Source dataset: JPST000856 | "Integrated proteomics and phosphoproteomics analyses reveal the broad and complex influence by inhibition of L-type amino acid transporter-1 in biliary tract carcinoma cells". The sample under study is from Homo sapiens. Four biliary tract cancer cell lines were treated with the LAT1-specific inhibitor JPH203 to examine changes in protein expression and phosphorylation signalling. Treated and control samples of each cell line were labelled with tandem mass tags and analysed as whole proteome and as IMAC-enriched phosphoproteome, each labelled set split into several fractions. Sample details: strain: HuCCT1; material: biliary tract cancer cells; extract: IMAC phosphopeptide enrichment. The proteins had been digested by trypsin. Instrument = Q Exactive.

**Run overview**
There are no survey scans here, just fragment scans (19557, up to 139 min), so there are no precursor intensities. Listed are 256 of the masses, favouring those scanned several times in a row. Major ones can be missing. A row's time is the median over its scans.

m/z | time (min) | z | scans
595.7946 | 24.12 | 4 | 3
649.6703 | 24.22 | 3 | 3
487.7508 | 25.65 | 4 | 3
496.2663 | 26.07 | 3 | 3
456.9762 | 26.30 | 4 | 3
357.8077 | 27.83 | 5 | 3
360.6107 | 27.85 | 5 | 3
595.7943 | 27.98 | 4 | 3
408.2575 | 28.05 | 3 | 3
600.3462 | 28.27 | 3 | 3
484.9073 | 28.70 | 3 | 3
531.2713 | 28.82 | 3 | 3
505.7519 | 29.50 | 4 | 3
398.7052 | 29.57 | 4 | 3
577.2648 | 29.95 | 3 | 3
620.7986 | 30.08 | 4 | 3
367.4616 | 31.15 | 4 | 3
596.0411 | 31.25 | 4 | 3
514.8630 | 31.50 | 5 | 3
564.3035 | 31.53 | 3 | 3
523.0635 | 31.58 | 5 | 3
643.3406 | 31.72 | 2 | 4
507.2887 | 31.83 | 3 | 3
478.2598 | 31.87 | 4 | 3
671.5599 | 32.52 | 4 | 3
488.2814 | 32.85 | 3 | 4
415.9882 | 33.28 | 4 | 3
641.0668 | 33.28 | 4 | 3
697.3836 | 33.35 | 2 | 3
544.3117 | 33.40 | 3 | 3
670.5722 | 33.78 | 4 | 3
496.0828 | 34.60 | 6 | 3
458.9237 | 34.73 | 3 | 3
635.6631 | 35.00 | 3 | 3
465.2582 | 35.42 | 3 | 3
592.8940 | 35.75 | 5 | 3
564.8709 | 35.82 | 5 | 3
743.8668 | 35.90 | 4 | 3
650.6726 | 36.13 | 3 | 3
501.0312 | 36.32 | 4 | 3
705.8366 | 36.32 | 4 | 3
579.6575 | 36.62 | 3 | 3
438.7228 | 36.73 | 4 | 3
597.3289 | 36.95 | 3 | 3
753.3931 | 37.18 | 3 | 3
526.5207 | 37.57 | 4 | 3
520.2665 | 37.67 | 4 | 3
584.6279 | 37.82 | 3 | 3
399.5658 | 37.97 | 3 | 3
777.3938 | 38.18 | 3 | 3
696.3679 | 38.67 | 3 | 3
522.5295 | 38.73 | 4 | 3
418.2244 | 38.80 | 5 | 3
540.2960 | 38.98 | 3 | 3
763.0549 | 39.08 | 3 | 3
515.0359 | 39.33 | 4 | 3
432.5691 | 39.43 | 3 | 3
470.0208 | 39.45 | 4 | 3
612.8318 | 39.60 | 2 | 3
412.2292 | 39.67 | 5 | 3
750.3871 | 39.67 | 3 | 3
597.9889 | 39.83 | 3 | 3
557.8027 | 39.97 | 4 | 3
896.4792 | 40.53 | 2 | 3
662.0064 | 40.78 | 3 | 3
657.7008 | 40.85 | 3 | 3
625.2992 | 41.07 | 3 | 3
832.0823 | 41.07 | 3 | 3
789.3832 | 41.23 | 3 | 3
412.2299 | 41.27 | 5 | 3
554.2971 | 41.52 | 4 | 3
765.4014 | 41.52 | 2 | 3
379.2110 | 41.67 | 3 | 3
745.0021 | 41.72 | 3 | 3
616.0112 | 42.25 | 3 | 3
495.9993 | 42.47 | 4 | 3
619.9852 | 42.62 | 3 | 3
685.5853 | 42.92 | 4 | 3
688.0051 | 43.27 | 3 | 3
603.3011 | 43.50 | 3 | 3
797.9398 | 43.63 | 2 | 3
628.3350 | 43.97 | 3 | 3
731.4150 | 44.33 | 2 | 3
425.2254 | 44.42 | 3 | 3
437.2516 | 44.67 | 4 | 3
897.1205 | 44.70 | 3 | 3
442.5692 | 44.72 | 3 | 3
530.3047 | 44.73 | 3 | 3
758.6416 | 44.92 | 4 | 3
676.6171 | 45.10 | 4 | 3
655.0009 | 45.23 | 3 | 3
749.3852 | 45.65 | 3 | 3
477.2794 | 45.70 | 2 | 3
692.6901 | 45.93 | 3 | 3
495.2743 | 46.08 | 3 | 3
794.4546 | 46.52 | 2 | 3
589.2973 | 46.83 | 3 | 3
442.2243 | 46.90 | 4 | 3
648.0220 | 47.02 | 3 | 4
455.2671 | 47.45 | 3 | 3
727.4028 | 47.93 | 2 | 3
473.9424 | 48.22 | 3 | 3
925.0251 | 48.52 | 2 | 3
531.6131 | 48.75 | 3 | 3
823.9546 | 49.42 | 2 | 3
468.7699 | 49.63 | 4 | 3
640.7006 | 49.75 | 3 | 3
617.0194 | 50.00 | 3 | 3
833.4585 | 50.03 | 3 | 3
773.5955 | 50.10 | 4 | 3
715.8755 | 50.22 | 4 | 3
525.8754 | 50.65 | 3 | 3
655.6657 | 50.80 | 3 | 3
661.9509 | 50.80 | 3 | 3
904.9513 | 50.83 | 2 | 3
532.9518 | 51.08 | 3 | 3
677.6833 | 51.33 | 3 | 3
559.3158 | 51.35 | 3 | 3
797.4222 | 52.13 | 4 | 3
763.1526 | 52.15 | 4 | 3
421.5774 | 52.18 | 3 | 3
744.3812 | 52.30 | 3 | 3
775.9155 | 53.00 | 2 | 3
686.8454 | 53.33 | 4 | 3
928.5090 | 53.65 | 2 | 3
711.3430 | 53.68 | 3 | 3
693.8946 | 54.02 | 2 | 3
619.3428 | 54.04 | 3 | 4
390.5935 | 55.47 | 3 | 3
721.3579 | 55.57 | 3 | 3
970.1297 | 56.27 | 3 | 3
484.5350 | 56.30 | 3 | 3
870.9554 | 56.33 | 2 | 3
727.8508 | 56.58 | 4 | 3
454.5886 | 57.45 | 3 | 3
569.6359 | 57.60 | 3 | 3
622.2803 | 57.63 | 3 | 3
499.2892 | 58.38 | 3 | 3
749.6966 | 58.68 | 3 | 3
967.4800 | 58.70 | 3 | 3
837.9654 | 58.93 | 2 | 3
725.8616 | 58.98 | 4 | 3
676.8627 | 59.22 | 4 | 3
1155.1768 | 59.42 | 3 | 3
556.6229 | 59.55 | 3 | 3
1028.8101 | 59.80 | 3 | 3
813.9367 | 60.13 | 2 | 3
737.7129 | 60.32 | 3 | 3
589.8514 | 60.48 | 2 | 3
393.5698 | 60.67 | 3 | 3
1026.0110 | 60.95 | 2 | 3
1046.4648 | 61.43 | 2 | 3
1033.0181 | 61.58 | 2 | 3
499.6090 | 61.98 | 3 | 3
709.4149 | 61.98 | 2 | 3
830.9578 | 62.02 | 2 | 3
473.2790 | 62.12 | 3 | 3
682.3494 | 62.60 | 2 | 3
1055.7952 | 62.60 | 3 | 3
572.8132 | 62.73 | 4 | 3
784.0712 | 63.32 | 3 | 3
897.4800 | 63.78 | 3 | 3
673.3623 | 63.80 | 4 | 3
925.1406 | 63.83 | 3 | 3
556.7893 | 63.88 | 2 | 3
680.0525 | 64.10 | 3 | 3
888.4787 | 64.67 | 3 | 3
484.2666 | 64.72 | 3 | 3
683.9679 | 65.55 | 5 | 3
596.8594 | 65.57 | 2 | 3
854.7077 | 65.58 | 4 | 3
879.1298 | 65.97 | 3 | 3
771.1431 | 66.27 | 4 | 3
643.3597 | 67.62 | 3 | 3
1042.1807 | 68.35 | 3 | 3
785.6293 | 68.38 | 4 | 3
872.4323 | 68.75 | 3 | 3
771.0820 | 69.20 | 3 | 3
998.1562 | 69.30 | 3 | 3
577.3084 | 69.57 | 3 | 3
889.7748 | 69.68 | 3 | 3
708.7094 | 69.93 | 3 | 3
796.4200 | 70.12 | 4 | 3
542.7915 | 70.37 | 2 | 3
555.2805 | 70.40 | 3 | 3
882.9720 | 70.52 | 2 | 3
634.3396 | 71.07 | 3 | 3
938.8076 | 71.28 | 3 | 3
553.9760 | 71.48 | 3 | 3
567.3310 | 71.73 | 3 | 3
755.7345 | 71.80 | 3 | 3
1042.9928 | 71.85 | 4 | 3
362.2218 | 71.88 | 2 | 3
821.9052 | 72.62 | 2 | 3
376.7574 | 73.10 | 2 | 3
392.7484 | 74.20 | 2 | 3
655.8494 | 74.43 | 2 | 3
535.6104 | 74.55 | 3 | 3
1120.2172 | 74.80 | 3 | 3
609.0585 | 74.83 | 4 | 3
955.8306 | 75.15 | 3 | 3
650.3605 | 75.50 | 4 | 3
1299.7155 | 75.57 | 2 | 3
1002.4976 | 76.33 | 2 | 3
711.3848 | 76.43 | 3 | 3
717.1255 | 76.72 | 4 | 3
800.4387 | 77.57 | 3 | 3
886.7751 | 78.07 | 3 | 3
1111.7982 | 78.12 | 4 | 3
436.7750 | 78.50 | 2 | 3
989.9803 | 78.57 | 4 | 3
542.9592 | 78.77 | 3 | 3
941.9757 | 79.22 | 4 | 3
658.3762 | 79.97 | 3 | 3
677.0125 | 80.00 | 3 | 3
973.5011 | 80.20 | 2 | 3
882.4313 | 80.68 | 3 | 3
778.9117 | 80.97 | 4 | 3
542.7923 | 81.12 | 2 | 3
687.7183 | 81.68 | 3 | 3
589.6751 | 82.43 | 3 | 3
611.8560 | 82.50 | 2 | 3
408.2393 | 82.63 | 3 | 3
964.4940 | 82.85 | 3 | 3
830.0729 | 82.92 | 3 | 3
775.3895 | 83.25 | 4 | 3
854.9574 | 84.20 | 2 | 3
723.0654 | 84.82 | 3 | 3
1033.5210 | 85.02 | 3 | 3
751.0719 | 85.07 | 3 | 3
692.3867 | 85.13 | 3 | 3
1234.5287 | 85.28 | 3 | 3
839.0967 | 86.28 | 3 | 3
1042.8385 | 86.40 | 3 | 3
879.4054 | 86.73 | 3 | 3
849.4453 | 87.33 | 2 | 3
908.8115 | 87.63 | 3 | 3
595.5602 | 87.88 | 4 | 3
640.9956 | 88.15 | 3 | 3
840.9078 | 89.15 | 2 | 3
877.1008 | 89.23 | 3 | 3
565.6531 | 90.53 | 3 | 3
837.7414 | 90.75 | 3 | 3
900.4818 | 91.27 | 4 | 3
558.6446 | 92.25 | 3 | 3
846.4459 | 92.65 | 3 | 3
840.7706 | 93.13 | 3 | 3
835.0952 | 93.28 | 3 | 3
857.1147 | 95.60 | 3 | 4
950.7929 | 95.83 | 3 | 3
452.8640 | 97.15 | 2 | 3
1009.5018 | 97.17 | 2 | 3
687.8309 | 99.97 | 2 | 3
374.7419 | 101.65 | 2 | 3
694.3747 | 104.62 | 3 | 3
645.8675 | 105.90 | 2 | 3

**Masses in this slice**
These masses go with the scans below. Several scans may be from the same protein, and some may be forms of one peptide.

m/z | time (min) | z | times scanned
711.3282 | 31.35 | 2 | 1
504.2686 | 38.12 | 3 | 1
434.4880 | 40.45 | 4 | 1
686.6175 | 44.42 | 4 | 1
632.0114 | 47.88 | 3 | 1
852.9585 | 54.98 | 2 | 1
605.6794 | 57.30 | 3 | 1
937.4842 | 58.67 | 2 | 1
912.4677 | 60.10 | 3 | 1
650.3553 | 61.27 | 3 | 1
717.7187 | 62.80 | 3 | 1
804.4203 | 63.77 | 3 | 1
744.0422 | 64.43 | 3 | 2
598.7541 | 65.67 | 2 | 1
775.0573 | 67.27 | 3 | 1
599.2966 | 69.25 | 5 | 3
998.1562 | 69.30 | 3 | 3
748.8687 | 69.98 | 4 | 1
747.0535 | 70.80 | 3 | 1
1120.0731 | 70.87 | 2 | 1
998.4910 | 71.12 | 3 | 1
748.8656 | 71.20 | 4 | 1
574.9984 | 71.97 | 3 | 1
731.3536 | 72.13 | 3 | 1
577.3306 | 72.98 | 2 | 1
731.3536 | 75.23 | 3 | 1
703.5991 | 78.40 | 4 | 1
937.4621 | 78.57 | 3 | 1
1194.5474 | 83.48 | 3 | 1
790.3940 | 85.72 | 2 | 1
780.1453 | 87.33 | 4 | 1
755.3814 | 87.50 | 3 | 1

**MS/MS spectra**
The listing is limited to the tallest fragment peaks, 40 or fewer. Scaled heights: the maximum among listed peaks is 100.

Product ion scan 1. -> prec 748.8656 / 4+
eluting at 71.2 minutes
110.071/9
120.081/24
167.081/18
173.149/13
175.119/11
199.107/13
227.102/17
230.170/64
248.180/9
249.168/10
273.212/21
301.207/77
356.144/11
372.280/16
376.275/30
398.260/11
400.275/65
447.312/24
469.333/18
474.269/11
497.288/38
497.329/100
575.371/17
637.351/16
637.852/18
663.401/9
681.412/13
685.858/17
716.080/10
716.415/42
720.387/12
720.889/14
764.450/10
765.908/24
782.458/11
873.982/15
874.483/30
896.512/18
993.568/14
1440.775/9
Rank 1: [TMT6plex]-APVPSTC[Carbamidomethyl]SSTFPEELS[Phospho]PPSHQAK[TMT6plex]
Chance of being right: 90%
Ion assignments:
110.071,immonium H
120.081,immonium F
199.107,internal PE-CO
227.102,internal PE
230.170,tag ion
273.212,a1
301.207,b1
356.144,internal PEE
376.275,y1
398.260,b2
447.312,y2
469.333,a3
497.288,y7^2
497.329,b3
575.371,y3
663.401,b5-H2O
681.412,b5
764.450,b6-H2O
765.908,y12-H3PO4^2
782.458,b6
896.512,y6
993.568,y7

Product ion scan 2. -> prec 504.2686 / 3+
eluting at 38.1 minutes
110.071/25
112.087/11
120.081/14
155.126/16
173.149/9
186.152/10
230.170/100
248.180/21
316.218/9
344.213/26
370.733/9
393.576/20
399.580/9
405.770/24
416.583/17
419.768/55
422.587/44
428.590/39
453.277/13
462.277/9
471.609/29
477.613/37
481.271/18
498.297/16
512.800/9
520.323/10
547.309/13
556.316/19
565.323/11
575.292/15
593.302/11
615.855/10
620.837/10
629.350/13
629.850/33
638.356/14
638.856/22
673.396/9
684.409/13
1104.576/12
Rank 1: [TMT6plex]-NHK[TMT6plex]PS[Phospho]RSF
Chance of being right: 60%
Could also be: [TMT6plex]-NHK[TMT6plex]PSRS[Phospho]F, probability 35%
Positional isomers that this scan does not fully resolve.
Ion assignments for the leading candidate:
110.071,immonium H
112.087,immonium R-NH3
120.081,immonium F
230.170,tag ion
316.218,a1
344.213,b1
419.768,b3^2
453.277,a2
471.609,p-H3PO4^3
481.271,b2
575.292,y5-H3PO4
620.837,b6-H2O^2
629.850,b6^2

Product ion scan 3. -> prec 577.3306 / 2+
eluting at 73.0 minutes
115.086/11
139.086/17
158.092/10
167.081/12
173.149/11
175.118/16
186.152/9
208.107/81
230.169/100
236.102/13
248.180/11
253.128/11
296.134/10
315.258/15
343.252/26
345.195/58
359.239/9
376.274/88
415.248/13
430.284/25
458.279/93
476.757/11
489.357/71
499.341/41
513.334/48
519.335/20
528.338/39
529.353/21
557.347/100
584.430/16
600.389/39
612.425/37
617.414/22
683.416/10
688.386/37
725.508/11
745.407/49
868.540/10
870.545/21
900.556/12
Rank 1: [TMT6plex]-LVGIISS[Phospho]R
Chance of being right: 45%
Could also be: [TMT6plex]-LVGIIS[Phospho]SR, probability 20%
Positional isomers that this scan does not fully resolve.
Ion assignments for the leading candidate:
158.092,y1-NH3
175.118,y1
230.169,tag ion
315.258,a1
343.252,b1
499.341,b3
528.338,p-H3PO4^2
584.430,a4
612.425,b4
725.508,b5

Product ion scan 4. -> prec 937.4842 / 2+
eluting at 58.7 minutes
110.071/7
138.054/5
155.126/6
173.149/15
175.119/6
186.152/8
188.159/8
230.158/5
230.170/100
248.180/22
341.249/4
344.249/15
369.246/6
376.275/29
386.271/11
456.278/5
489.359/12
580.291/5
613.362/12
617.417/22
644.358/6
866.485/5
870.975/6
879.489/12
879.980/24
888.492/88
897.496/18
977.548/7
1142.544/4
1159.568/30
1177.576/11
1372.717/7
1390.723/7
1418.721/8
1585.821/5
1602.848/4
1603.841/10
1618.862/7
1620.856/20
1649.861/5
Rank 1: [TMT6plex]-RSAS[Phospho]WGSTDQLK[TMT6plex]
Chance of being right: 75%
Could also be: [TMT6plex]-RS[Phospho]ASWGSTDQLK[TMT6plex], probability 20%
Positional isomers that this scan does not fully resolve.
Ion assignments for the leading candidate:
230.170,tag ion
376.275,y1
386.271,b1
456.278,b2-NH3
489.359,y2
580.291,b9-H3PO4^2
613.362,b4-H3PO4
617.417,y3
888.492,p-H3PO4^2
977.548,y7
1159.568,b9-H3PO4
1390.723,y11-H3PO4

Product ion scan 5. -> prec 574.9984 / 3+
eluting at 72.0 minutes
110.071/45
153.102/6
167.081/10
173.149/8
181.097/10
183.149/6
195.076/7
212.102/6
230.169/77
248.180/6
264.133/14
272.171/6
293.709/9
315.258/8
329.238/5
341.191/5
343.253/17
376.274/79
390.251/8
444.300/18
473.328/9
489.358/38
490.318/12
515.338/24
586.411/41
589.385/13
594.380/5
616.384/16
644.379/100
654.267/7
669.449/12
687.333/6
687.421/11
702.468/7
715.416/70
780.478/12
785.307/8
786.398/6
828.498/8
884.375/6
Rank 1: [TMT6plex]-LTAEAIQT[Phospho]PLK[TMT6plex]
Chance of being right: 99%
Ion assignments:
230.169,tag ion
293.709,y3^2
315.258,a1
343.253,b1
376.274,y1
444.300,b2
489.358,y2
515.338,b3
586.411,y3
616.384,a4
644.379,b4
669.449,y4-H3PO4
687.421,a5
715.416,b5
828.498,b6

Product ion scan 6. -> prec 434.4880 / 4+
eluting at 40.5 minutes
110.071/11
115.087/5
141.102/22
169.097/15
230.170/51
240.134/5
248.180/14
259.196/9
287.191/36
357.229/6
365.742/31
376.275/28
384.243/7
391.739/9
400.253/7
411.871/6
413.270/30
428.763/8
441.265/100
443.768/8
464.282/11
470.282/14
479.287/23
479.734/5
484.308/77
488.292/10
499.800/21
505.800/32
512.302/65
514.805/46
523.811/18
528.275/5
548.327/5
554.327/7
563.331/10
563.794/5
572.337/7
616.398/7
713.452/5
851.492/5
Rank 1: [TMT6plex]-GPGAPAASS[Phospho]PTRK[TMT6plex]
Chance of being right: 90%
Could also be: [TMT6plex]-GPGAPAAS[Phospho]SPTRK[TMT6plex], probability 5%
Positional isomers that this scan does not fully resolve.
Ion assignments for the leading candidate:
141.102,internal AP-CO
169.097,internal AP
230.170,tag ion
240.134,internal APA
259.196,a1
287.191,b1
357.229,y4-NH3^2
365.742,y4^2
376.275,y1
384.243,b2
400.253,y5-H3PO4^2
413.270,a3
441.265,b3
443.768,y6-H3PO4^2
479.287,y7-H3PO4^2
484.308,a4
512.302,b4
514.805,y8-H3PO4^2
528.275,y7^2
563.331,y9-H3PO4^2
563.794,y8^2
616.398,y3-NH3
713.452,y4-NH3

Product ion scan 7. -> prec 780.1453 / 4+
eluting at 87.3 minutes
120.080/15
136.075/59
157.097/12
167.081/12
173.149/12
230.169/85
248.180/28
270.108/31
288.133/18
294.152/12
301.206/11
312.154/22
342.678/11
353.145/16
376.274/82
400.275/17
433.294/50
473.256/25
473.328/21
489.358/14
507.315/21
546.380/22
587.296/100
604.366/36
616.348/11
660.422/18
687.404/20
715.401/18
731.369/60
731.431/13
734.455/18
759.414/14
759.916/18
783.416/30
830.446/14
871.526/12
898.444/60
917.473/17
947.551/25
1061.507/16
Rank 1: [TMT6plex]-NENPVDYTVQIPPSTTYAIT[Phospho]PMK[TMT6plex]
Chance of being right: 99%
Ion assignments:
136.075,immonium Y
230.169,tag ion
312.154,internal PVD
376.274,y1
473.256,b2
507.315,y2
587.296,b3
604.366,y3
687.404,y4-H3PO4
759.414,y12-H3PO4^2
759.916,y12-H3PO4^2 iso1
783.416,b5
871.526,y6-H3PO4
898.444,b6
1061.507,b7

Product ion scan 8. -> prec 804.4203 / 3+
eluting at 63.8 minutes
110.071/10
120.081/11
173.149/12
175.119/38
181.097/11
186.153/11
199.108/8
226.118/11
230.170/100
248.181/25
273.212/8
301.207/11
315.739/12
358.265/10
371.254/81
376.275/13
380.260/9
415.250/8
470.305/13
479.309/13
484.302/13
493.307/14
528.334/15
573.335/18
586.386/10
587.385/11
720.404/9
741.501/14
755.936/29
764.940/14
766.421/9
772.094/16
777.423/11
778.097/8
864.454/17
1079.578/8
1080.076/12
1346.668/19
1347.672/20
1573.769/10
Rank 1: [TMT6plex]-AK[TMT6plex]T[Phospho]PEPGAQQSGFPTLSR as its M+1 isotope
Chance of being right: 85%
Ion assignments:
120.081,immonium F
175.119,y1
226.118,internal PGA
230.170,tag ion
273.212,a1
301.207,b1
371.254,b3-H3PO4^2
484.302,b5-H3PO4^2
573.335,y5
720.404,y6
741.501,b3-H3PO4
777.423,y7
864.454,y8

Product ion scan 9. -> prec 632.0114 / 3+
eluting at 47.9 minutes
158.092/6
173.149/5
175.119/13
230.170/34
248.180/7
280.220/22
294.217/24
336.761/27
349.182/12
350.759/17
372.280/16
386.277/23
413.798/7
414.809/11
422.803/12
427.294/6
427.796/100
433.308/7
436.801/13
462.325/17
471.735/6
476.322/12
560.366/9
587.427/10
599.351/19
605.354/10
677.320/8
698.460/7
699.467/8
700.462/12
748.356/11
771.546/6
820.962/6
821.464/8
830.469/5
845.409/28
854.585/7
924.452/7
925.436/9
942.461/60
Rank 1: [TMT6plex]-K[TMT6plex]LAT[Phospho]PPAAQESSR
Chance of being right: 99%
Ion assignments:
158.092,y1-NH3
175.119,y1
230.170,tag ion
294.217,b1^2
349.182,y3
350.759,b2^2
386.277,b3^2
427.796,b4-H3PO4^2
471.735,y9^2
476.322,b5-H3PO4^2
560.366,b7-H3PO4^2
587.427,b1
599.351,p-H3PO4^3
677.320,y6
748.356,y7
771.546,b3
845.409,y8
854.585,b4-H3PO4
924.452,y9-H2O
925.436,y9-NH3
942.461,y9

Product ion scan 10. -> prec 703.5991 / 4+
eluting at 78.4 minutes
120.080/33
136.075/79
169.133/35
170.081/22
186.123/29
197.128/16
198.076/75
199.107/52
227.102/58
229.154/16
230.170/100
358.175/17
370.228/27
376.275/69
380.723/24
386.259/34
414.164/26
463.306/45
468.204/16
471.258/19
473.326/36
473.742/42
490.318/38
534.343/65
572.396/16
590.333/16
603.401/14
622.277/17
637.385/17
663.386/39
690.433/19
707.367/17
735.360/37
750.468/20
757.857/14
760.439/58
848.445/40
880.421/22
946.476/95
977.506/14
Rank 1: [TMT6plex]-SSSERST[Phospho]PPYLFPEYPEASK[TMT6plex] as its M+1 isotope
Chance of being right: 35%
Could also be: [TMT6plex]-SS[Phospho]SERSTPPYLFPEYPEASK[TMT6plex] as its M+1 isotope, probability 20%; [TMT6plex]-SSS[Phospho]ERSTPPYLFPEYPEASK[TMT6plex] as its M+1 isotope, probability 15%; [TMT6plex]-SSSERS[Phospho]TPPYLFPEYPEASK[TMT6plex] as its M+1 isotope, probability 10%
Positional isomers that this scan does not fully resolve.
Ion assignments for the leading candidate:
120.080,immonium F
136.075,immonium Y
230.170,tag ion
358.175,internal PPY
376.275,y1
380.723,y5^2
463.306,y2
471.258,internal PPYL
473.742,b7-H3PO4^2
534.343,y3
663.386,y4
757.857,b11^2
760.439,y5
946.476,b7-H3PO4

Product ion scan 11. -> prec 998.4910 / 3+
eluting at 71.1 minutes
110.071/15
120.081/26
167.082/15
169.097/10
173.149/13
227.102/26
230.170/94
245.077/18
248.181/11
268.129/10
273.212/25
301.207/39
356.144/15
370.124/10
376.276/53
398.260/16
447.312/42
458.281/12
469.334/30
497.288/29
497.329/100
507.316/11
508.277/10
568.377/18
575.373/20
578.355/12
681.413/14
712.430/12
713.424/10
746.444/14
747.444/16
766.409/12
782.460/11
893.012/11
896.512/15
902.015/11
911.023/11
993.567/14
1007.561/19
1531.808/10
Rank 1: [TMT6plex]-APVPSTC[Carbamidomethyl]SSTFPEELS[Phospho]PPSHQAK[TMT6plex] as its M+1 isotope
Chance of being right: 60%
Could also be: [TMT6plex]-APVPSTC[Carbamidomethyl]S[Phospho]STFPEELSPPSHQAK[TMT6plex] as its M+1 isotope, probability 20%; [TMT6plex]-APVPSTC[Carbamidomethyl]SS[Phospho]TFPEELSPPSHQAK[TMT6plex] as its M+1 isotope, probability 10%; [TMT6plex]-APVPSTC[Carbamidomethyl]SST[Phospho]FPEELSPPSHQAK[TMT6plex] as its M+1 isotope, probability 5%
Positional isomers that this scan does not fully resolve.
Ion assignments for the leading candidate:
110.071,immonium H
120.081,immonium F
227.102,internal PE
230.170,tag ion
273.212,a1
301.207,b1
356.144,internal PEE
376.276,y1
398.260,b2
447.312,y2
469.334,a3
497.288,y7^2
497.329,b3
575.373,y3
681.413,b5
712.430,y4
782.460,b6
896.512,y6
993.567,y7

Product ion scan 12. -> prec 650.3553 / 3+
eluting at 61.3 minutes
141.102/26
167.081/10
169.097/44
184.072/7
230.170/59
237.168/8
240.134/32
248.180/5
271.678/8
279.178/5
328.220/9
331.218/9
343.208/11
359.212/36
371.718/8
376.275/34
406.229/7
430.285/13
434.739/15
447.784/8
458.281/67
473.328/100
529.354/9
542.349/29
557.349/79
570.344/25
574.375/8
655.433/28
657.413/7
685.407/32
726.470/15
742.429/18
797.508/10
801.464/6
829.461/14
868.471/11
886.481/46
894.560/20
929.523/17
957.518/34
Rank 1: [TMT6plex]-EVVQGSGAPAALS[Phospho]PK[TMT6plex]
Chance of being right: 99%
Ion assignments:
141.102,internal AP-CO
169.097,internal AP
230.170,tag ion
237.168,y2^2
240.134,internal APA
271.678,y3-H3PO4^2
328.220,y4-H3PO4^2
331.218,a1
359.212,b1
376.275,y1
430.285,a2
447.784,y7-H3PO4^2
458.281,b2
473.328,y2
529.354,a3
542.349,y3-H3PO4
557.349,b3
655.433,y4-H3PO4
657.413,a4
685.407,b4
726.470,y5-H3PO4
742.429,b5
797.508,y6-H3PO4
801.464,a6
829.461,b6
868.471,b7-H2O
886.481,b7
894.560,y7-H3PO4
929.523,a8
957.518,b8

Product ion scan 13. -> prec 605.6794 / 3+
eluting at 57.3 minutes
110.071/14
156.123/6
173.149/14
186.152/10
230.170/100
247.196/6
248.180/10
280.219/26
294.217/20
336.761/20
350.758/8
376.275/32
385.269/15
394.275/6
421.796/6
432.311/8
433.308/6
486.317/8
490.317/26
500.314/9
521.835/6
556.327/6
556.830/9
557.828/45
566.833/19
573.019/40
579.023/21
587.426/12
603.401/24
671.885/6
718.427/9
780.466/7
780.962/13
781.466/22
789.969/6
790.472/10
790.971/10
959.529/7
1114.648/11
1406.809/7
Rank 1: [TMT6plex]-K[TMT6plex]IS[Phospho]TEDINK[TMT6plex]
Chance of being right: 75%
Could also be: [TMT6plex]-K[TMT6plex]IST[Phospho]EDINK[TMT6plex], probability 20%
Positional isomers that this scan does not fully resolve.
Ion assignments for the leading candidate:
230.170,tag ion
294.217,b1^2
350.758,b2^2
376.275,y1
385.269,b3-H3PO4^2
490.317,y2
500.314,b5-H3PO4^2
557.828,b6-H3PO4^2
573.019,p-H3PO4^3
587.426,b1
603.401,y3
718.427,y4
1114.648,b6-H3PO4

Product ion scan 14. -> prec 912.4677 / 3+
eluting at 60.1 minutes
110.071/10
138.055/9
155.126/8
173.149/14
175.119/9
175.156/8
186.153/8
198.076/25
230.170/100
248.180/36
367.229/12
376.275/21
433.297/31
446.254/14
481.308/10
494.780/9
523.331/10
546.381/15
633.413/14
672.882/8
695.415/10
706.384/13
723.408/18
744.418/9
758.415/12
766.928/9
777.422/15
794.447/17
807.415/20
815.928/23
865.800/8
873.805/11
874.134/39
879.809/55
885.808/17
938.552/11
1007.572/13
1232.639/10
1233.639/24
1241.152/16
Rank 1: [TMT6plex]-HRAEAPPLEREDS[Phospho]GTFSLGK[TMT6plex]
Chance of being right: 90%
Could also be: [TMT6plex]-HRAEAPPLEREDSGT[Phospho]FSLGK[TMT6plex], probability 5%
Positional isomers that this scan does not fully resolve.
Ion assignments for the leading candidate:
110.071,immonium H
230.170,tag ion
367.229,b1
376.275,y1
433.297,y2
446.254,b6^2
494.780,b7^2
523.331,b2
546.381,y3
633.413,y4
695.415,a4
706.384,b4-NH3
723.408,b4
758.415,b11^2
777.422,b5-NH3
794.447,b5
807.415,b12-NH3^2
815.928,b12^2
879.809,p-H3PO4^3
938.552,y7
1007.572,y8-H3PO4

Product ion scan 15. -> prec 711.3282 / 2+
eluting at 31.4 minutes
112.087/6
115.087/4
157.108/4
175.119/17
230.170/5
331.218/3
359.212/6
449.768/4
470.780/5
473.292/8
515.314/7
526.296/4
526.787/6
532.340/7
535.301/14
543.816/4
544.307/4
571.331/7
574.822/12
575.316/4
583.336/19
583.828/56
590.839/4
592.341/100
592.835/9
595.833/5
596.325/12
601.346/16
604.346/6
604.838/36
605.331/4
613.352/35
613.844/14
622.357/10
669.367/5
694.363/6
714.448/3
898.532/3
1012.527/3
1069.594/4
Rank 1: [TMT6plex]-ERS[Phospho]LS[Phospho]RER
Chance of being right: 45%
Ion assignments:
112.087,immonium R-NH3
157.108,y1-H2O
175.119,y1
230.170,tag ion
331.218,a1
359.212,b1
515.314,b2

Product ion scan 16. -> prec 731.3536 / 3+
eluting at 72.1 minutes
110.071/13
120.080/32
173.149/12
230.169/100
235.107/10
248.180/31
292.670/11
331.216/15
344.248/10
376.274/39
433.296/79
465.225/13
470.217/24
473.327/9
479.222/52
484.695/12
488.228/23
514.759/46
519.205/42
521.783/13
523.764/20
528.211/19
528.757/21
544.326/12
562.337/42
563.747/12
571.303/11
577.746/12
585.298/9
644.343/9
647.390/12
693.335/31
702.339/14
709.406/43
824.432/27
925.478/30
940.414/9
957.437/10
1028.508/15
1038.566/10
Rank 1: no peptide assigned

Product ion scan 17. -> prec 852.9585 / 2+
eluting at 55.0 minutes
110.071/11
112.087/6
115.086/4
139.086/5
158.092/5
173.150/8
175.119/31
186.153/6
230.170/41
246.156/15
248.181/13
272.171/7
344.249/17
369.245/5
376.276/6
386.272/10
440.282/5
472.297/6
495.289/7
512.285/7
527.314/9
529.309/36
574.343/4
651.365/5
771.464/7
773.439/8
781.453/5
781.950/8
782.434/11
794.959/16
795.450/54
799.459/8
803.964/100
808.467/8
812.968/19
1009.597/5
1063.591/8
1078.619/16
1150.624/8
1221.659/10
Rank 1: [TMT6plex]-RASPGTPLS[Phospho]PGSLR
Chance of being right: 90%
Ion assignments:
112.087,immonium R-NH3
158.092,y1-NH3
175.119,y1
230.170,tag ion
386.272,b1
440.282,b2-NH3
512.285,y5-NH3
527.314,b3-NH3
529.309,y5
771.464,a6
781.453,b6-H2O
782.434,b6-NH3
799.459,b6
803.964,p-H3PO4^2
808.467,y8-H3PO4
1009.597,b8
1063.591,y11-H3PO4
1078.619,b9-H3PO4
1150.624,y12-H3PO4
1221.659,y13-H3PO4

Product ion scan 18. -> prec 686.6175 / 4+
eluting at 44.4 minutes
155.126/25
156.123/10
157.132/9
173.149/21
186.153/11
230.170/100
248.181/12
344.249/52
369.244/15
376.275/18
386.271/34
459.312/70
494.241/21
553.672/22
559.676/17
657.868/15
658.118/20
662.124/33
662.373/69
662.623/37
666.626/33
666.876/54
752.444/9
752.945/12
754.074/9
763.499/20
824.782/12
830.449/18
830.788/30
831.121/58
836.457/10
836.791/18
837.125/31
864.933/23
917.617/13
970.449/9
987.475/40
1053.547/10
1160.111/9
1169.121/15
Rank 1: [TMT6plex]-RPMEEDGEEK[TMT6plex]S[Phospho]PSK[TMT6plex]K[TMT6plex]
Chance of being right: 90%
Ion assignments:
230.170,tag ion
376.275,y1
386.271,b1
459.312,y4^2
494.241,b6^2
662.124,p-H3PO4^4
662.373,p-H3PO4^4 iso1
662.623,p-H3PO4^4 iso2
864.933,b11-H3PO4^2
917.617,y4
970.449,b6-NH3
987.475,b6

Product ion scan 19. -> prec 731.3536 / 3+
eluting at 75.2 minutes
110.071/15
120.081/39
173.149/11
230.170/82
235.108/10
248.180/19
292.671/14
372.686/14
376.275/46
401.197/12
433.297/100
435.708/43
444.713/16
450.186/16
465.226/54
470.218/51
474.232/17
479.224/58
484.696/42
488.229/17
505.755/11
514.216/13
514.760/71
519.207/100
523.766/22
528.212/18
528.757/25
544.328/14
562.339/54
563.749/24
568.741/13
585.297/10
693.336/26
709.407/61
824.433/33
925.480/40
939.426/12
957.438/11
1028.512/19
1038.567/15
Rank 1: unassigned

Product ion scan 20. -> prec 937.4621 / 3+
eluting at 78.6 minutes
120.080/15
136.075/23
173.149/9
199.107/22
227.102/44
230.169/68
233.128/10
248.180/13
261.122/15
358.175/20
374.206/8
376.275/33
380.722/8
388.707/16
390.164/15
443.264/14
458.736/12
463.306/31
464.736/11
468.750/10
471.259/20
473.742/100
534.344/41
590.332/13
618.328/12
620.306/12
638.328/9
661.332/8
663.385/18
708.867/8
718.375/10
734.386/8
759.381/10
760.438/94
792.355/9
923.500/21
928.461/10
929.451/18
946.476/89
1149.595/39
Rank 1: [TMT6plex]-SSSERST[Phospho]PPYLFPEYPEASK[TMT6plex]
Chance of being right: 85%
Could also be: [TMT6plex]-SSSERS[Phospho]TPPYLFPEYPEASK[TMT6plex], probability 15%
Positional isomers that this scan does not fully resolve.
Ion assignments for the leading candidate:
120.080,immonium F
136.075,immonium Y
199.107,internal PE-CO
227.102,internal PE
230.169,tag ion
233.128,internal PY-CO
261.122,internal PY
358.175,internal PPY
374.206,internal PYL
376.275,y1
380.722,y5^2
388.707,b5^2
390.164,internal PEY
463.306,y2
471.259,internal PPYL
473.742,b7-H3PO4^2
534.344,y3
618.328,internal PPYLF
620.306,b4
663.385,y4
708.867,b11-H3PO4^2
759.381,b5-NH3
760.438,y5
923.500,y6
946.476,b7-H3PO4
1149.595,y8

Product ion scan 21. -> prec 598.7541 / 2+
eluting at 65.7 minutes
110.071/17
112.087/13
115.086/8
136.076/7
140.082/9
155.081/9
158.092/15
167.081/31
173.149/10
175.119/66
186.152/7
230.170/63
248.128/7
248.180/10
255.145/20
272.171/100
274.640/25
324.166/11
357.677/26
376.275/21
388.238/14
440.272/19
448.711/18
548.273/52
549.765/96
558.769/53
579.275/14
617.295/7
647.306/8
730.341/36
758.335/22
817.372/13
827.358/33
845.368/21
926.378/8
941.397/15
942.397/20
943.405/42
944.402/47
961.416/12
Rank 1: [TMT6plex]-LS[Phospho]TM[Oxidation]S[Phospho]PR
Chance of being right: 65%
Could also be: [TMT6plex]-LST[Phospho]M[Oxidation]S[Phospho]PR, probability 30%
Positional isomers that this scan does not fully resolve.
Ion assignments for the leading candidate:
112.087,immonium R-NH3
158.092,y1-NH3
175.119,y1
230.170,tag ion
255.145,y2-NH3
272.171,y2
549.765,p-H3PO4^2
730.341,a4
758.335,b4
827.358,b5-H3PO4

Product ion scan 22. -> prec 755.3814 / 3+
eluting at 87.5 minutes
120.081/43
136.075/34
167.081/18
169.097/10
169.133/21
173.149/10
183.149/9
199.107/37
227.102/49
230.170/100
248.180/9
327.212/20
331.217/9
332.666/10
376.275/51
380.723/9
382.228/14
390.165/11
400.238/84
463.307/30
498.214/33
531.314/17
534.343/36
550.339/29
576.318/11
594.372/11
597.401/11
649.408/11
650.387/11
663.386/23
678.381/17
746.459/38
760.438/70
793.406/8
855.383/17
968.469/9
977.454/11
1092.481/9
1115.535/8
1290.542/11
Relative to scan 20, this peptide measures about 546.24 Da lighter. Recurring here: scan 20's y1, y2, y3, y4, y5 and y5^2.
Rank 1: [TMT6plex]-ST[Phospho]PPYLFPEYPEASK[TMT6plex]
Chance of being right: 75%
Could also be: [TMT6plex]-S[Phospho]TPPYLFPEYPEASK[TMT6plex], probability 15%; [TMT6plex]-STPPY[Phospho]LFPEYPEASK[TMT6plex], probability 10%
Positional isomers that this scan does not fully resolve.
Ion assignments for the leading candidate:
120.081,immonium F
136.075,immonium Y
199.107,internal PE-CO
227.102,internal PE
230.170,tag ion
376.275,y1
380.723,y5^2
390.165,internal PEY
400.238,b2-H3PO4
463.307,y2
498.214,b2
534.343,y3
663.386,y4
760.438,y5
855.383,b5
968.469,b6
1115.535,b7

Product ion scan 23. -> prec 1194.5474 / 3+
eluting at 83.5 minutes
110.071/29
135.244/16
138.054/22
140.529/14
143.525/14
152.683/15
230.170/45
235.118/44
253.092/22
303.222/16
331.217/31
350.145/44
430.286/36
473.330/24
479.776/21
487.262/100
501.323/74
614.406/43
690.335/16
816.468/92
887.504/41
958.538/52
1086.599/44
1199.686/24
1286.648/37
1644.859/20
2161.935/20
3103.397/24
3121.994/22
Rank 1: [TMT6plex]-TVAISDAAQLPHDYC[Carbamidomethyl]TT[Phospho]PGGTLFSTT[Phospho]PGGTR
Chance of being right: 20%
Could also be: [TMT6plex]-TVAISDAAQLPHDYC[Carbamidomethyl]TTPGGTLFS[Phospho]TT[Phospho]PGGTR, probability 10%; [TMT6plex]-TVAISDAAQLPHDY[Phospho]C[Carbamidomethyl]TTPGGTLFSTT[Phospho]PGGTR, probability 5%; [TMT6plex]-TVAISDAAQLPHDYC[Carbamidomethyl]TT[Phospho]PGGTLFS[Phospho]TTPGGTR, probability 5%
Positional isomers that this scan does not fully resolve.
Ion assignments for the leading candidate:
110.071,immonium H
230.170,tag ion
235.118,internal PH
253.092,internal HD
303.222,a1
331.217,b1
350.145,internal PHD
430.286,b2
473.330,a3
487.262,y5
501.323,b3
614.406,b4
816.468,b6
887.504,b7
958.538,b8
1086.599,b9
1199.686,b10

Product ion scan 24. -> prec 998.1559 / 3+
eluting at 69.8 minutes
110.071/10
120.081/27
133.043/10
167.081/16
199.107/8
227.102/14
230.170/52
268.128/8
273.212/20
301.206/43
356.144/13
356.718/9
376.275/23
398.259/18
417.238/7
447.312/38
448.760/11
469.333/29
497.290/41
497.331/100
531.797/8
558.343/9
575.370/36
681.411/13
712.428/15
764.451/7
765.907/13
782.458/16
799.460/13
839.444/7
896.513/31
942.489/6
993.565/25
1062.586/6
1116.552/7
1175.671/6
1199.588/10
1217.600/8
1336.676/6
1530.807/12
The same neutral mass as scan 1, at another charge. Recurring here: that scan's b5, b6, y1, y2, y3, y6, y7 and y7^2.
Rank 1: [TMT6plex]-APVPSTC[Carbamidomethyl]SSTFPEELS[Phospho]PPSHQAK[TMT6plex]
Chance of being right: 99%
Ion assignments:
110.071,immonium H
120.081,immonium F
133.043,immonium C(cam)
199.107,internal PE-CO
227.102,internal PE
230.170,tag ion
273.212,a1
301.206,b1
356.144,internal PEE
356.718,y4^2
376.275,y1
398.259,b2
447.312,y2
448.760,y6^2
469.333,a3
497.290,y7^2
497.331,b3
531.797,y8-H3PO4^2
558.343,y3-NH3
575.370,y3
681.411,b5
712.428,y4
764.451,b6-H2O
765.907,y12-H3PO4^2
782.458,b6
799.460,y5
839.444,y13-H3PO4^2
896.513,y6
942.489,b7
993.565,y7
1062.586,y8-H3PO4
1116.552,b9
1175.671,y9-H3PO4
1199.588,b10-H2O
1217.600,b10
1530.807,y12-H3PO4

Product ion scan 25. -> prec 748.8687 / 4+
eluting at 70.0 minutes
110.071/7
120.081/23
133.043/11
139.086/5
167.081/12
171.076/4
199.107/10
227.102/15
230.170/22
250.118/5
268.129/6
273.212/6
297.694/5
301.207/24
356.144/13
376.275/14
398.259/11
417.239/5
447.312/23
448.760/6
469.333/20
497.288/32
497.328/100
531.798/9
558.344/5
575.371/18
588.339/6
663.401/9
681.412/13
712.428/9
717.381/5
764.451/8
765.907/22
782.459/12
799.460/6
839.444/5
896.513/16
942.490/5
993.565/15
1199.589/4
Same neutral mass as scan 24, in a different charge state and at about the same time. The peaks in common include scan 24's y2, y3, y4, y5, y6, y6^2, y7 and y7^2.
Rank 1: [TMT6plex]-APVPSTC[Carbamidomethyl]SSTFPEELS[Phospho]PPSHQAK[TMT6plex]
Chance of being right: 99%
Ion assignments:
110.071,immonium H
120.081,immonium F
133.043,immonium C(cam)
199.107,internal PE-CO
227.102,internal PE
230.170,tag ion
273.212,a1
301.207,b1
356.144,internal PEE
376.275,y1
398.259,b2
447.312,y2
448.760,y6^2
469.333,a3
497.288,y7^2
497.328,b3
531.798,y8-H3PO4^2
558.344,y3-NH3
575.371,y3
588.339,y9-H3PO4^2
663.401,b5-H2O
681.412,b5
712.428,y4
717.381,y11-H3PO4^2
764.451,b6-H2O
765.907,y12-H3PO4^2
782.459,b6
799.460,y5
839.444,y13-H3PO4^2
896.513,y6
942.490,b7
993.565,y7
1199.589,b10-H2O

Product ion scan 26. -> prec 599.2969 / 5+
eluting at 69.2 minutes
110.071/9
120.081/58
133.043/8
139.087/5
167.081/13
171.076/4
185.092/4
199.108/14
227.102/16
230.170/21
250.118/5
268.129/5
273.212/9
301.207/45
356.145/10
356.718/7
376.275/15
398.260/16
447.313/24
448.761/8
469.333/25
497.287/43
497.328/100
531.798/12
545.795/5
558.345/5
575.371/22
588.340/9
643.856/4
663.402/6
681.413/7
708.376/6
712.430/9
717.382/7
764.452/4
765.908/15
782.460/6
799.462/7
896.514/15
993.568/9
The same neutral mass as scan 24, at another charge. Shared peaks include scan 24's y3, y4, y4^2, y5, y6, y6^2, y7 and y7^2.
Rank 1: [TMT6plex]-APVPSTC[Carbamidomethyl]SSTFPEELS[Phospho]PPSHQAK[TMT6plex]
Chance of being right: 99%
Ion assignments:
110.071,immonium H
120.081,immonium F
133.043,immonium C(cam)
167.081,internal PS-H2O
185.092,internal PS
199.108,internal PE-CO
227.102,internal PE
230.170,tag ion
273.212,a1
301.207,b1
356.145,internal PEE
356.718,y4^2
376.275,y1
398.260,b2
447.313,y2
448.761,y6^2
469.333,a3
497.287,y7^2
497.328,b3
531.798,y8-H3PO4^2
558.345,y3-NH3
575.371,y3
588.340,y9-H3PO4^2
663.402,b5-H2O
681.413,b5
712.430,y4
717.382,y11-H3PO4^2
764.452,b6-H2O
765.908,y12-H3PO4^2
782.460,b6
799.462,y5
896.514,y6
993.568,y7

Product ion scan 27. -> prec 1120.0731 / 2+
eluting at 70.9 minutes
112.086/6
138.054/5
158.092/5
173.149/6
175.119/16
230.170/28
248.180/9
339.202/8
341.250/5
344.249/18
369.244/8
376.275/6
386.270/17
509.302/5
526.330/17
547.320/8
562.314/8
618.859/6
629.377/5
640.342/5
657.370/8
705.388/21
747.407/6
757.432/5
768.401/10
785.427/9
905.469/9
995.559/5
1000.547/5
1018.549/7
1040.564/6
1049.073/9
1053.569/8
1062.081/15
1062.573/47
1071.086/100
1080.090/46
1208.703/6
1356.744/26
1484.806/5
Rank 1: [TMT6plex]-RAS[Phospho]MQPIQIAEGTGITTR
Chance of being right: 99%
Ion assignments:
112.086,immonium R-NH3
158.092,y1-NH3
175.119,y1
230.170,tag ion
339.202,internal QPI
386.270,b1
526.330,b3-H3PO4
547.320,y5
618.859,b9-H3PO4^2
657.370,b4-H3PO4
705.388,y7
747.407,b12-H3PO4^2
785.427,b5-H3PO4
905.469,y9
995.559,b7-H3PO4
1000.547,y10-H2O
1018.549,y10
1071.086,p-H3PO4^2
1356.744,y13
1484.806,y14

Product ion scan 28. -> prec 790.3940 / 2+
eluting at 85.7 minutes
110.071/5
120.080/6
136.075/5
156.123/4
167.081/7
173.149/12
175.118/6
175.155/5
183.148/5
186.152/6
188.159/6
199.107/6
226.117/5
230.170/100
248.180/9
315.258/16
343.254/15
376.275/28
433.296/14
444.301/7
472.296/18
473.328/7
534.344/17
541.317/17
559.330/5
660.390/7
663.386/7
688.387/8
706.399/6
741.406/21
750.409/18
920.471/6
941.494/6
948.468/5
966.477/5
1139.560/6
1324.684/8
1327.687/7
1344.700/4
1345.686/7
Rank 1: [TMT6plex]-LES[Phospho]FMETGK[TMT6plex]
Chance of being right: 99%
Ion assignments:
120.080,immonium F
230.170,tag ion
315.258,a1
343.254,b1
376.275,y1
433.296,y2
444.301,a2
472.296,b2
534.344,y3
541.317,b3-H3PO4
663.386,y4
688.387,b4-H3PO4
741.406,p-H3PO4^2
941.494,y6
948.468,b6-H3PO4
1139.560,y8-H3PO4

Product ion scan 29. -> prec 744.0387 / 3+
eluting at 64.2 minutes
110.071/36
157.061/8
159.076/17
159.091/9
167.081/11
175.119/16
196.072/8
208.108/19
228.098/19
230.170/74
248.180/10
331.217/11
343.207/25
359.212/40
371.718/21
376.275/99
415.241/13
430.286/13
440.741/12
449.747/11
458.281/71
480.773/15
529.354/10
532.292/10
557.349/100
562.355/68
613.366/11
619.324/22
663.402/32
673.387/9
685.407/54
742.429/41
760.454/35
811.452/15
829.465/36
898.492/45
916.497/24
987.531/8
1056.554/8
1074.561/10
Rank 1: [TMT6plex]-EVVQGSSASAASS[Phospho]PTWK[TMT6plex]
Chance of being right: 70%
Could also be: [TMT6plex]-EVVQGSSASAAS[Phospho]SPTWK[TMT6plex], probability 20%
Positional isomers that this scan does not fully resolve.
Ion assignments for the leading candidate:
159.076,internal SA
159.091,immonium W
230.170,tag ion
331.217,a1
359.212,b1
376.275,y1
415.241,y5-H3PO4^2
430.286,a2
458.281,b2
529.354,a3
557.349,b3
562.355,y2
663.402,y3
685.407,b4
742.429,b5
760.454,y4
811.452,b6-H2O
829.465,b6
916.497,b7
987.531,b8
1056.554,b9-H2O
1074.561,b9

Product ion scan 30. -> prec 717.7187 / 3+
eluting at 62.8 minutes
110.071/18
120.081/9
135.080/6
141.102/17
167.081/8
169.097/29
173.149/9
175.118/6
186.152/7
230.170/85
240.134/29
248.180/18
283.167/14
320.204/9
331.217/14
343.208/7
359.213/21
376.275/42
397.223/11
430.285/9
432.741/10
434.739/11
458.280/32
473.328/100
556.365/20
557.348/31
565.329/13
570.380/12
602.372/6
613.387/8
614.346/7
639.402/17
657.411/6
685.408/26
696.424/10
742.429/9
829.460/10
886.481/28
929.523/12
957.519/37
Rank 1: [TMT6plex]-EVVQGSGAPAALSTT[Phospho]PK[TMT6plex]
Chance of being right: 85%
Could also be: [TMT6plex]-EVVQGSGAPAALST[Phospho]TPK[TMT6plex], probability 5%
Positional isomers that this scan does not fully resolve.
Ion assignments for the leading candidate:
141.102,internal AP-CO
169.097,internal AP
230.170,tag ion
240.134,internal APA
331.217,a1
359.213,b1
376.275,y1
430.285,a2
458.280,b2
473.328,y2
556.365,y3-H3PO4
557.348,b3
657.411,y4-H3PO4
685.408,b4
742.429,b5
829.460,b6
886.481,b7
929.523,a8
957.519,b8

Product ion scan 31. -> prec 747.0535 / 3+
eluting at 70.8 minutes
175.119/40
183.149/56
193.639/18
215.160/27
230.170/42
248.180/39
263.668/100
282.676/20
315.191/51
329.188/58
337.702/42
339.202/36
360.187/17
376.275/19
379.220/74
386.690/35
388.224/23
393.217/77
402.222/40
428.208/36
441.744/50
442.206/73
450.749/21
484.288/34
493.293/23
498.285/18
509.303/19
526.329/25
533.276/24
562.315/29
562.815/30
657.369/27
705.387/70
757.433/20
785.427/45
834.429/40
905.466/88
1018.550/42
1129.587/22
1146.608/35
The same neutral mass as scan 27, at another charge and at about the same time. The peaks in common include scan 27's y1, y7, y9 and y10.
Rank 1: [TMT6plex]-RAS[Phospho]MQPIQIAEGTGITTR
Chance of being right: 99%
Ion assignments:
175.119,y1
193.639,b1^2
230.170,tag ion
263.668,b3-H3PO4^2
329.188,b4-H3PO4^2
339.202,internal QPI
360.187,y3-NH3
393.217,b5-H3PO4^2
441.744,b6-H3PO4^2
442.206,b5^2
498.285,b7-H3PO4^2
526.329,b3-H3PO4
562.315,b8-H3PO4^2
562.815,b8-H3PO4^2 iso1
657.369,b4-H3PO4
705.387,y7
785.427,b5-H3PO4
834.429,y8
905.466,y9
1018.550,y10
1129.587,y11-NH3
1146.608,y11

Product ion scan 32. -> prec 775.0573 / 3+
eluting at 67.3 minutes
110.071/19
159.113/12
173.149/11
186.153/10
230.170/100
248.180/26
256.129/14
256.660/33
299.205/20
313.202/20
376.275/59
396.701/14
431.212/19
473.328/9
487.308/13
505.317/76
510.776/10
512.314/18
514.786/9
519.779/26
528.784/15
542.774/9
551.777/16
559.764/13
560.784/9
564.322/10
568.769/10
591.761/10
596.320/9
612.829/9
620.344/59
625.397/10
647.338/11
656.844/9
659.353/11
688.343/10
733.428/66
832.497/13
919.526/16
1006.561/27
Rank 1: [TMT6plex]-RGS[Phospho]ISSM[Oxidation]SSVSSVLDEK[TMT6plex]
Chance of being right: 98%
Ion assignments:
230.170,tag ion
256.660,b3-H3PO4^2
313.202,b4-H3PO4^2
376.275,y1
396.701,b5-H2O^2
487.308,y2-H2O
505.317,y2
512.314,b3-H3PO4
560.784,b9-H3PO4^2
620.344,y3
625.397,b4-H3PO4
733.428,y4
832.497,y5
919.526,y6
1006.561,y7

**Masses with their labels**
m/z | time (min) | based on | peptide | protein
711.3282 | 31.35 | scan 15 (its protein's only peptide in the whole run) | [TMT6plex]-ERS[Phospho]LS[Phospho]RER (only a guess) | SRSF3, if the peptide is right (rests on one peptide)
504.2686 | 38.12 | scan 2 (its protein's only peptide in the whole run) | [TMT6plex]-NHK[TMT6plex]PS[Phospho]RSF (site uncertain) | SRSF3 (rests on one peptide)
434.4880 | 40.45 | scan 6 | [TMT6plex]-GPGAPAASS[Phospho]PTRK[TMT6plex] (site uncertain) | CRYBG2
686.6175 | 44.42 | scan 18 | [TMT6plex]-RPMEEDGEEK[TMT6plex]S[Phospho]PSK[TMT6plex]K[TMT6plex] | ILF3
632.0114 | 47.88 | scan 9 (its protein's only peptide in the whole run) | [TMT6plex]-K[TMT6plex]LAT[Phospho]PPAAQESSR | RAD54L2 (rests on one peptide)
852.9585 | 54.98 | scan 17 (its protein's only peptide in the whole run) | [TMT6plex]-RASPGTPLS[Phospho]PGSLR | SLCO4A1 (rests on one peptide)
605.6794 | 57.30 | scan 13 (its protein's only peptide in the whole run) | [TMT6plex]-K[TMT6plex]IS[Phospho]TEDINK[TMT6plex] (site uncertain) | CDK16 (rests on one peptide)
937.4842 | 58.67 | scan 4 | [TMT6plex]-RSAS[Phospho]WGSTDQLK[TMT6plex] (site uncertain) | FAM117B
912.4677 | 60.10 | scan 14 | [TMT6plex]-HRAEAPPLEREDS[Phospho]GTFSLGK[TMT6plex] (site uncertain) | PRKRA
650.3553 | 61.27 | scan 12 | [TMT6plex]-EVVQGSGAPAALS[Phospho]PK[TMT6plex] | CRYBG2
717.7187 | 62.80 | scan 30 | [TMT6plex]-EVVQGSGAPAALSTT[Phospho]PK[TMT6plex] (site uncertain) | CRYBG2
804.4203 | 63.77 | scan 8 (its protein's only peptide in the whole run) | [TMT6plex]-AK[TMT6plex]T[Phospho]PEPGAQQSGFPTLSR as its M+1 isotope | ZNF408 (rests on one peptide)
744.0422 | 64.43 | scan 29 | [TMT6plex]-EVVQGSSASAASS[Phospho]PTWK[TMT6plex] (site uncertain) | CRYBG2
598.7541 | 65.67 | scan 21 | [TMT6plex]-LS[Phospho]TM[Oxidation]S[Phospho]PR (site uncertain) | MORC4
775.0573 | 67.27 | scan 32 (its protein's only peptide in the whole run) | [TMT6plex]-RGS[Phospho]ISSM[Oxidation]SSVSSVLDEK[TMT6plex] | RBSN (rests on one peptide)
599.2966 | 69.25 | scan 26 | [TMT6plex]-APVPSTC[Carbamidomethyl]SSTFPEELS[Phospho]PPSHQAK[TMT6plex] | NUMA1
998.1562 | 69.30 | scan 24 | [TMT6plex]-APVPSTC[Carbamidomethyl]SSTFPEELS[Phospho]PPSHQAK[TMT6plex] | NUMA1
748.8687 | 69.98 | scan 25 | [TMT6plex]-APVPSTC[Carbamidomethyl]SSTFPEELS[Phospho]PPSHQAK[TMT6plex] | NUMA1
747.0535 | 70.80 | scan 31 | [TMT6plex]-RAS[Phospho]MQPIQIAEGTGITTR | NUMA1
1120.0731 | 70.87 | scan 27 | [TMT6plex]-RAS[Phospho]MQPIQIAEGTGITTR | NUMA1
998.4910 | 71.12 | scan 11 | [TMT6plex]-APVPSTC[Carbamidomethyl]SSTFPEELS[Phospho]PPSHQAK[TMT6plex] as its M+1 isotope (site uncertain) | NUMA1
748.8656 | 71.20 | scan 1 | [TMT6plex]-APVPSTC[Carbamidomethyl]SSTFPEELS[Phospho]PPSHQAK[TMT6plex] | NUMA1
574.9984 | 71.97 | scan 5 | [TMT6plex]-LTAEAIQT[Phospho]PLK[TMT6plex] | CDCA8
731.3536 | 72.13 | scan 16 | unknown | -
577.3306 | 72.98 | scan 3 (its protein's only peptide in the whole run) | [TMT6plex]-LVGIISS[Phospho]R (only a guess) | IMPDH2, if the peptide is right (rests on one peptide)
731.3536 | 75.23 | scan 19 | unknown | -
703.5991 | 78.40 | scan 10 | [TMT6plex]-SSSERST[Phospho]PPYLFPEYPEASK[TMT6plex] as its M+1 isotope (only a guess) | MORC4, if the peptide is right
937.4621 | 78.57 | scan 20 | [TMT6plex]-SSSERST[Phospho]PPYLFPEYPEASK[TMT6plex] (site uncertain) | MORC4
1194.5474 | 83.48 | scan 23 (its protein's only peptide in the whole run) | [TMT6plex]-TVAISDAAQLPHDYC[Carbamidomethyl]TT[Phospho]PGGTLFSTT[Phospho]PGGTR (only a guess) | EIF4EBP2, if the peptide is right (rests on one peptide)
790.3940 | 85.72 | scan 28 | [TMT6plex]-LES[Phospho]FMETGK[TMT6plex] | PRKRA
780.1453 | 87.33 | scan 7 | [TMT6plex]-NENPVDYTVQIPPSTTYAIT[Phospho]PMK[TMT6plex] | ILF3
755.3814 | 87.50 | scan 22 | [TMT6plex]-ST[Phospho]PPYLFPEYPEASK[TMT6plex] (site uncertain) | MORC4

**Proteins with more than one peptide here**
- Scans 1, 11, 24, 25, 26, 27 and 31: 2 peptides of Nuclear mitotic apparatus protein 1 (NUMA1, Q14980). These scans cover residues 154-176 and 1967-1984 of its 2115 residues.
- Scans 6, 12, 29 and 30: 4 peptides of Beta/gamma crystallin domain-containing protein 2 (CRYBG2, Q8N1P7). These scans cover residues 466-495, 564-580 and 615-629 of its 1661 residues.
- Scans 7 and 18: 2 peptides of Interleukin enhancer-binding factor 3 (ILF3, Q12906). These scans cover residues 349-386 of its 894 residues.
- Scans 14 and 28: 2 peptides of Interferon-inducible double-stranded RNA-dependent protein kinase activator A (PRKRA, O75569). These scans cover residues 6-25 and 165-173 of its 313 residues.
- Scans 20, 21 and 22: 3 peptides of MORC family CW-type zinc finger protein 4 (MORC4, Q8TE76). These scans cover residues 32-38 and 615-634 of its 937 residues. Scan 10 may belong here too.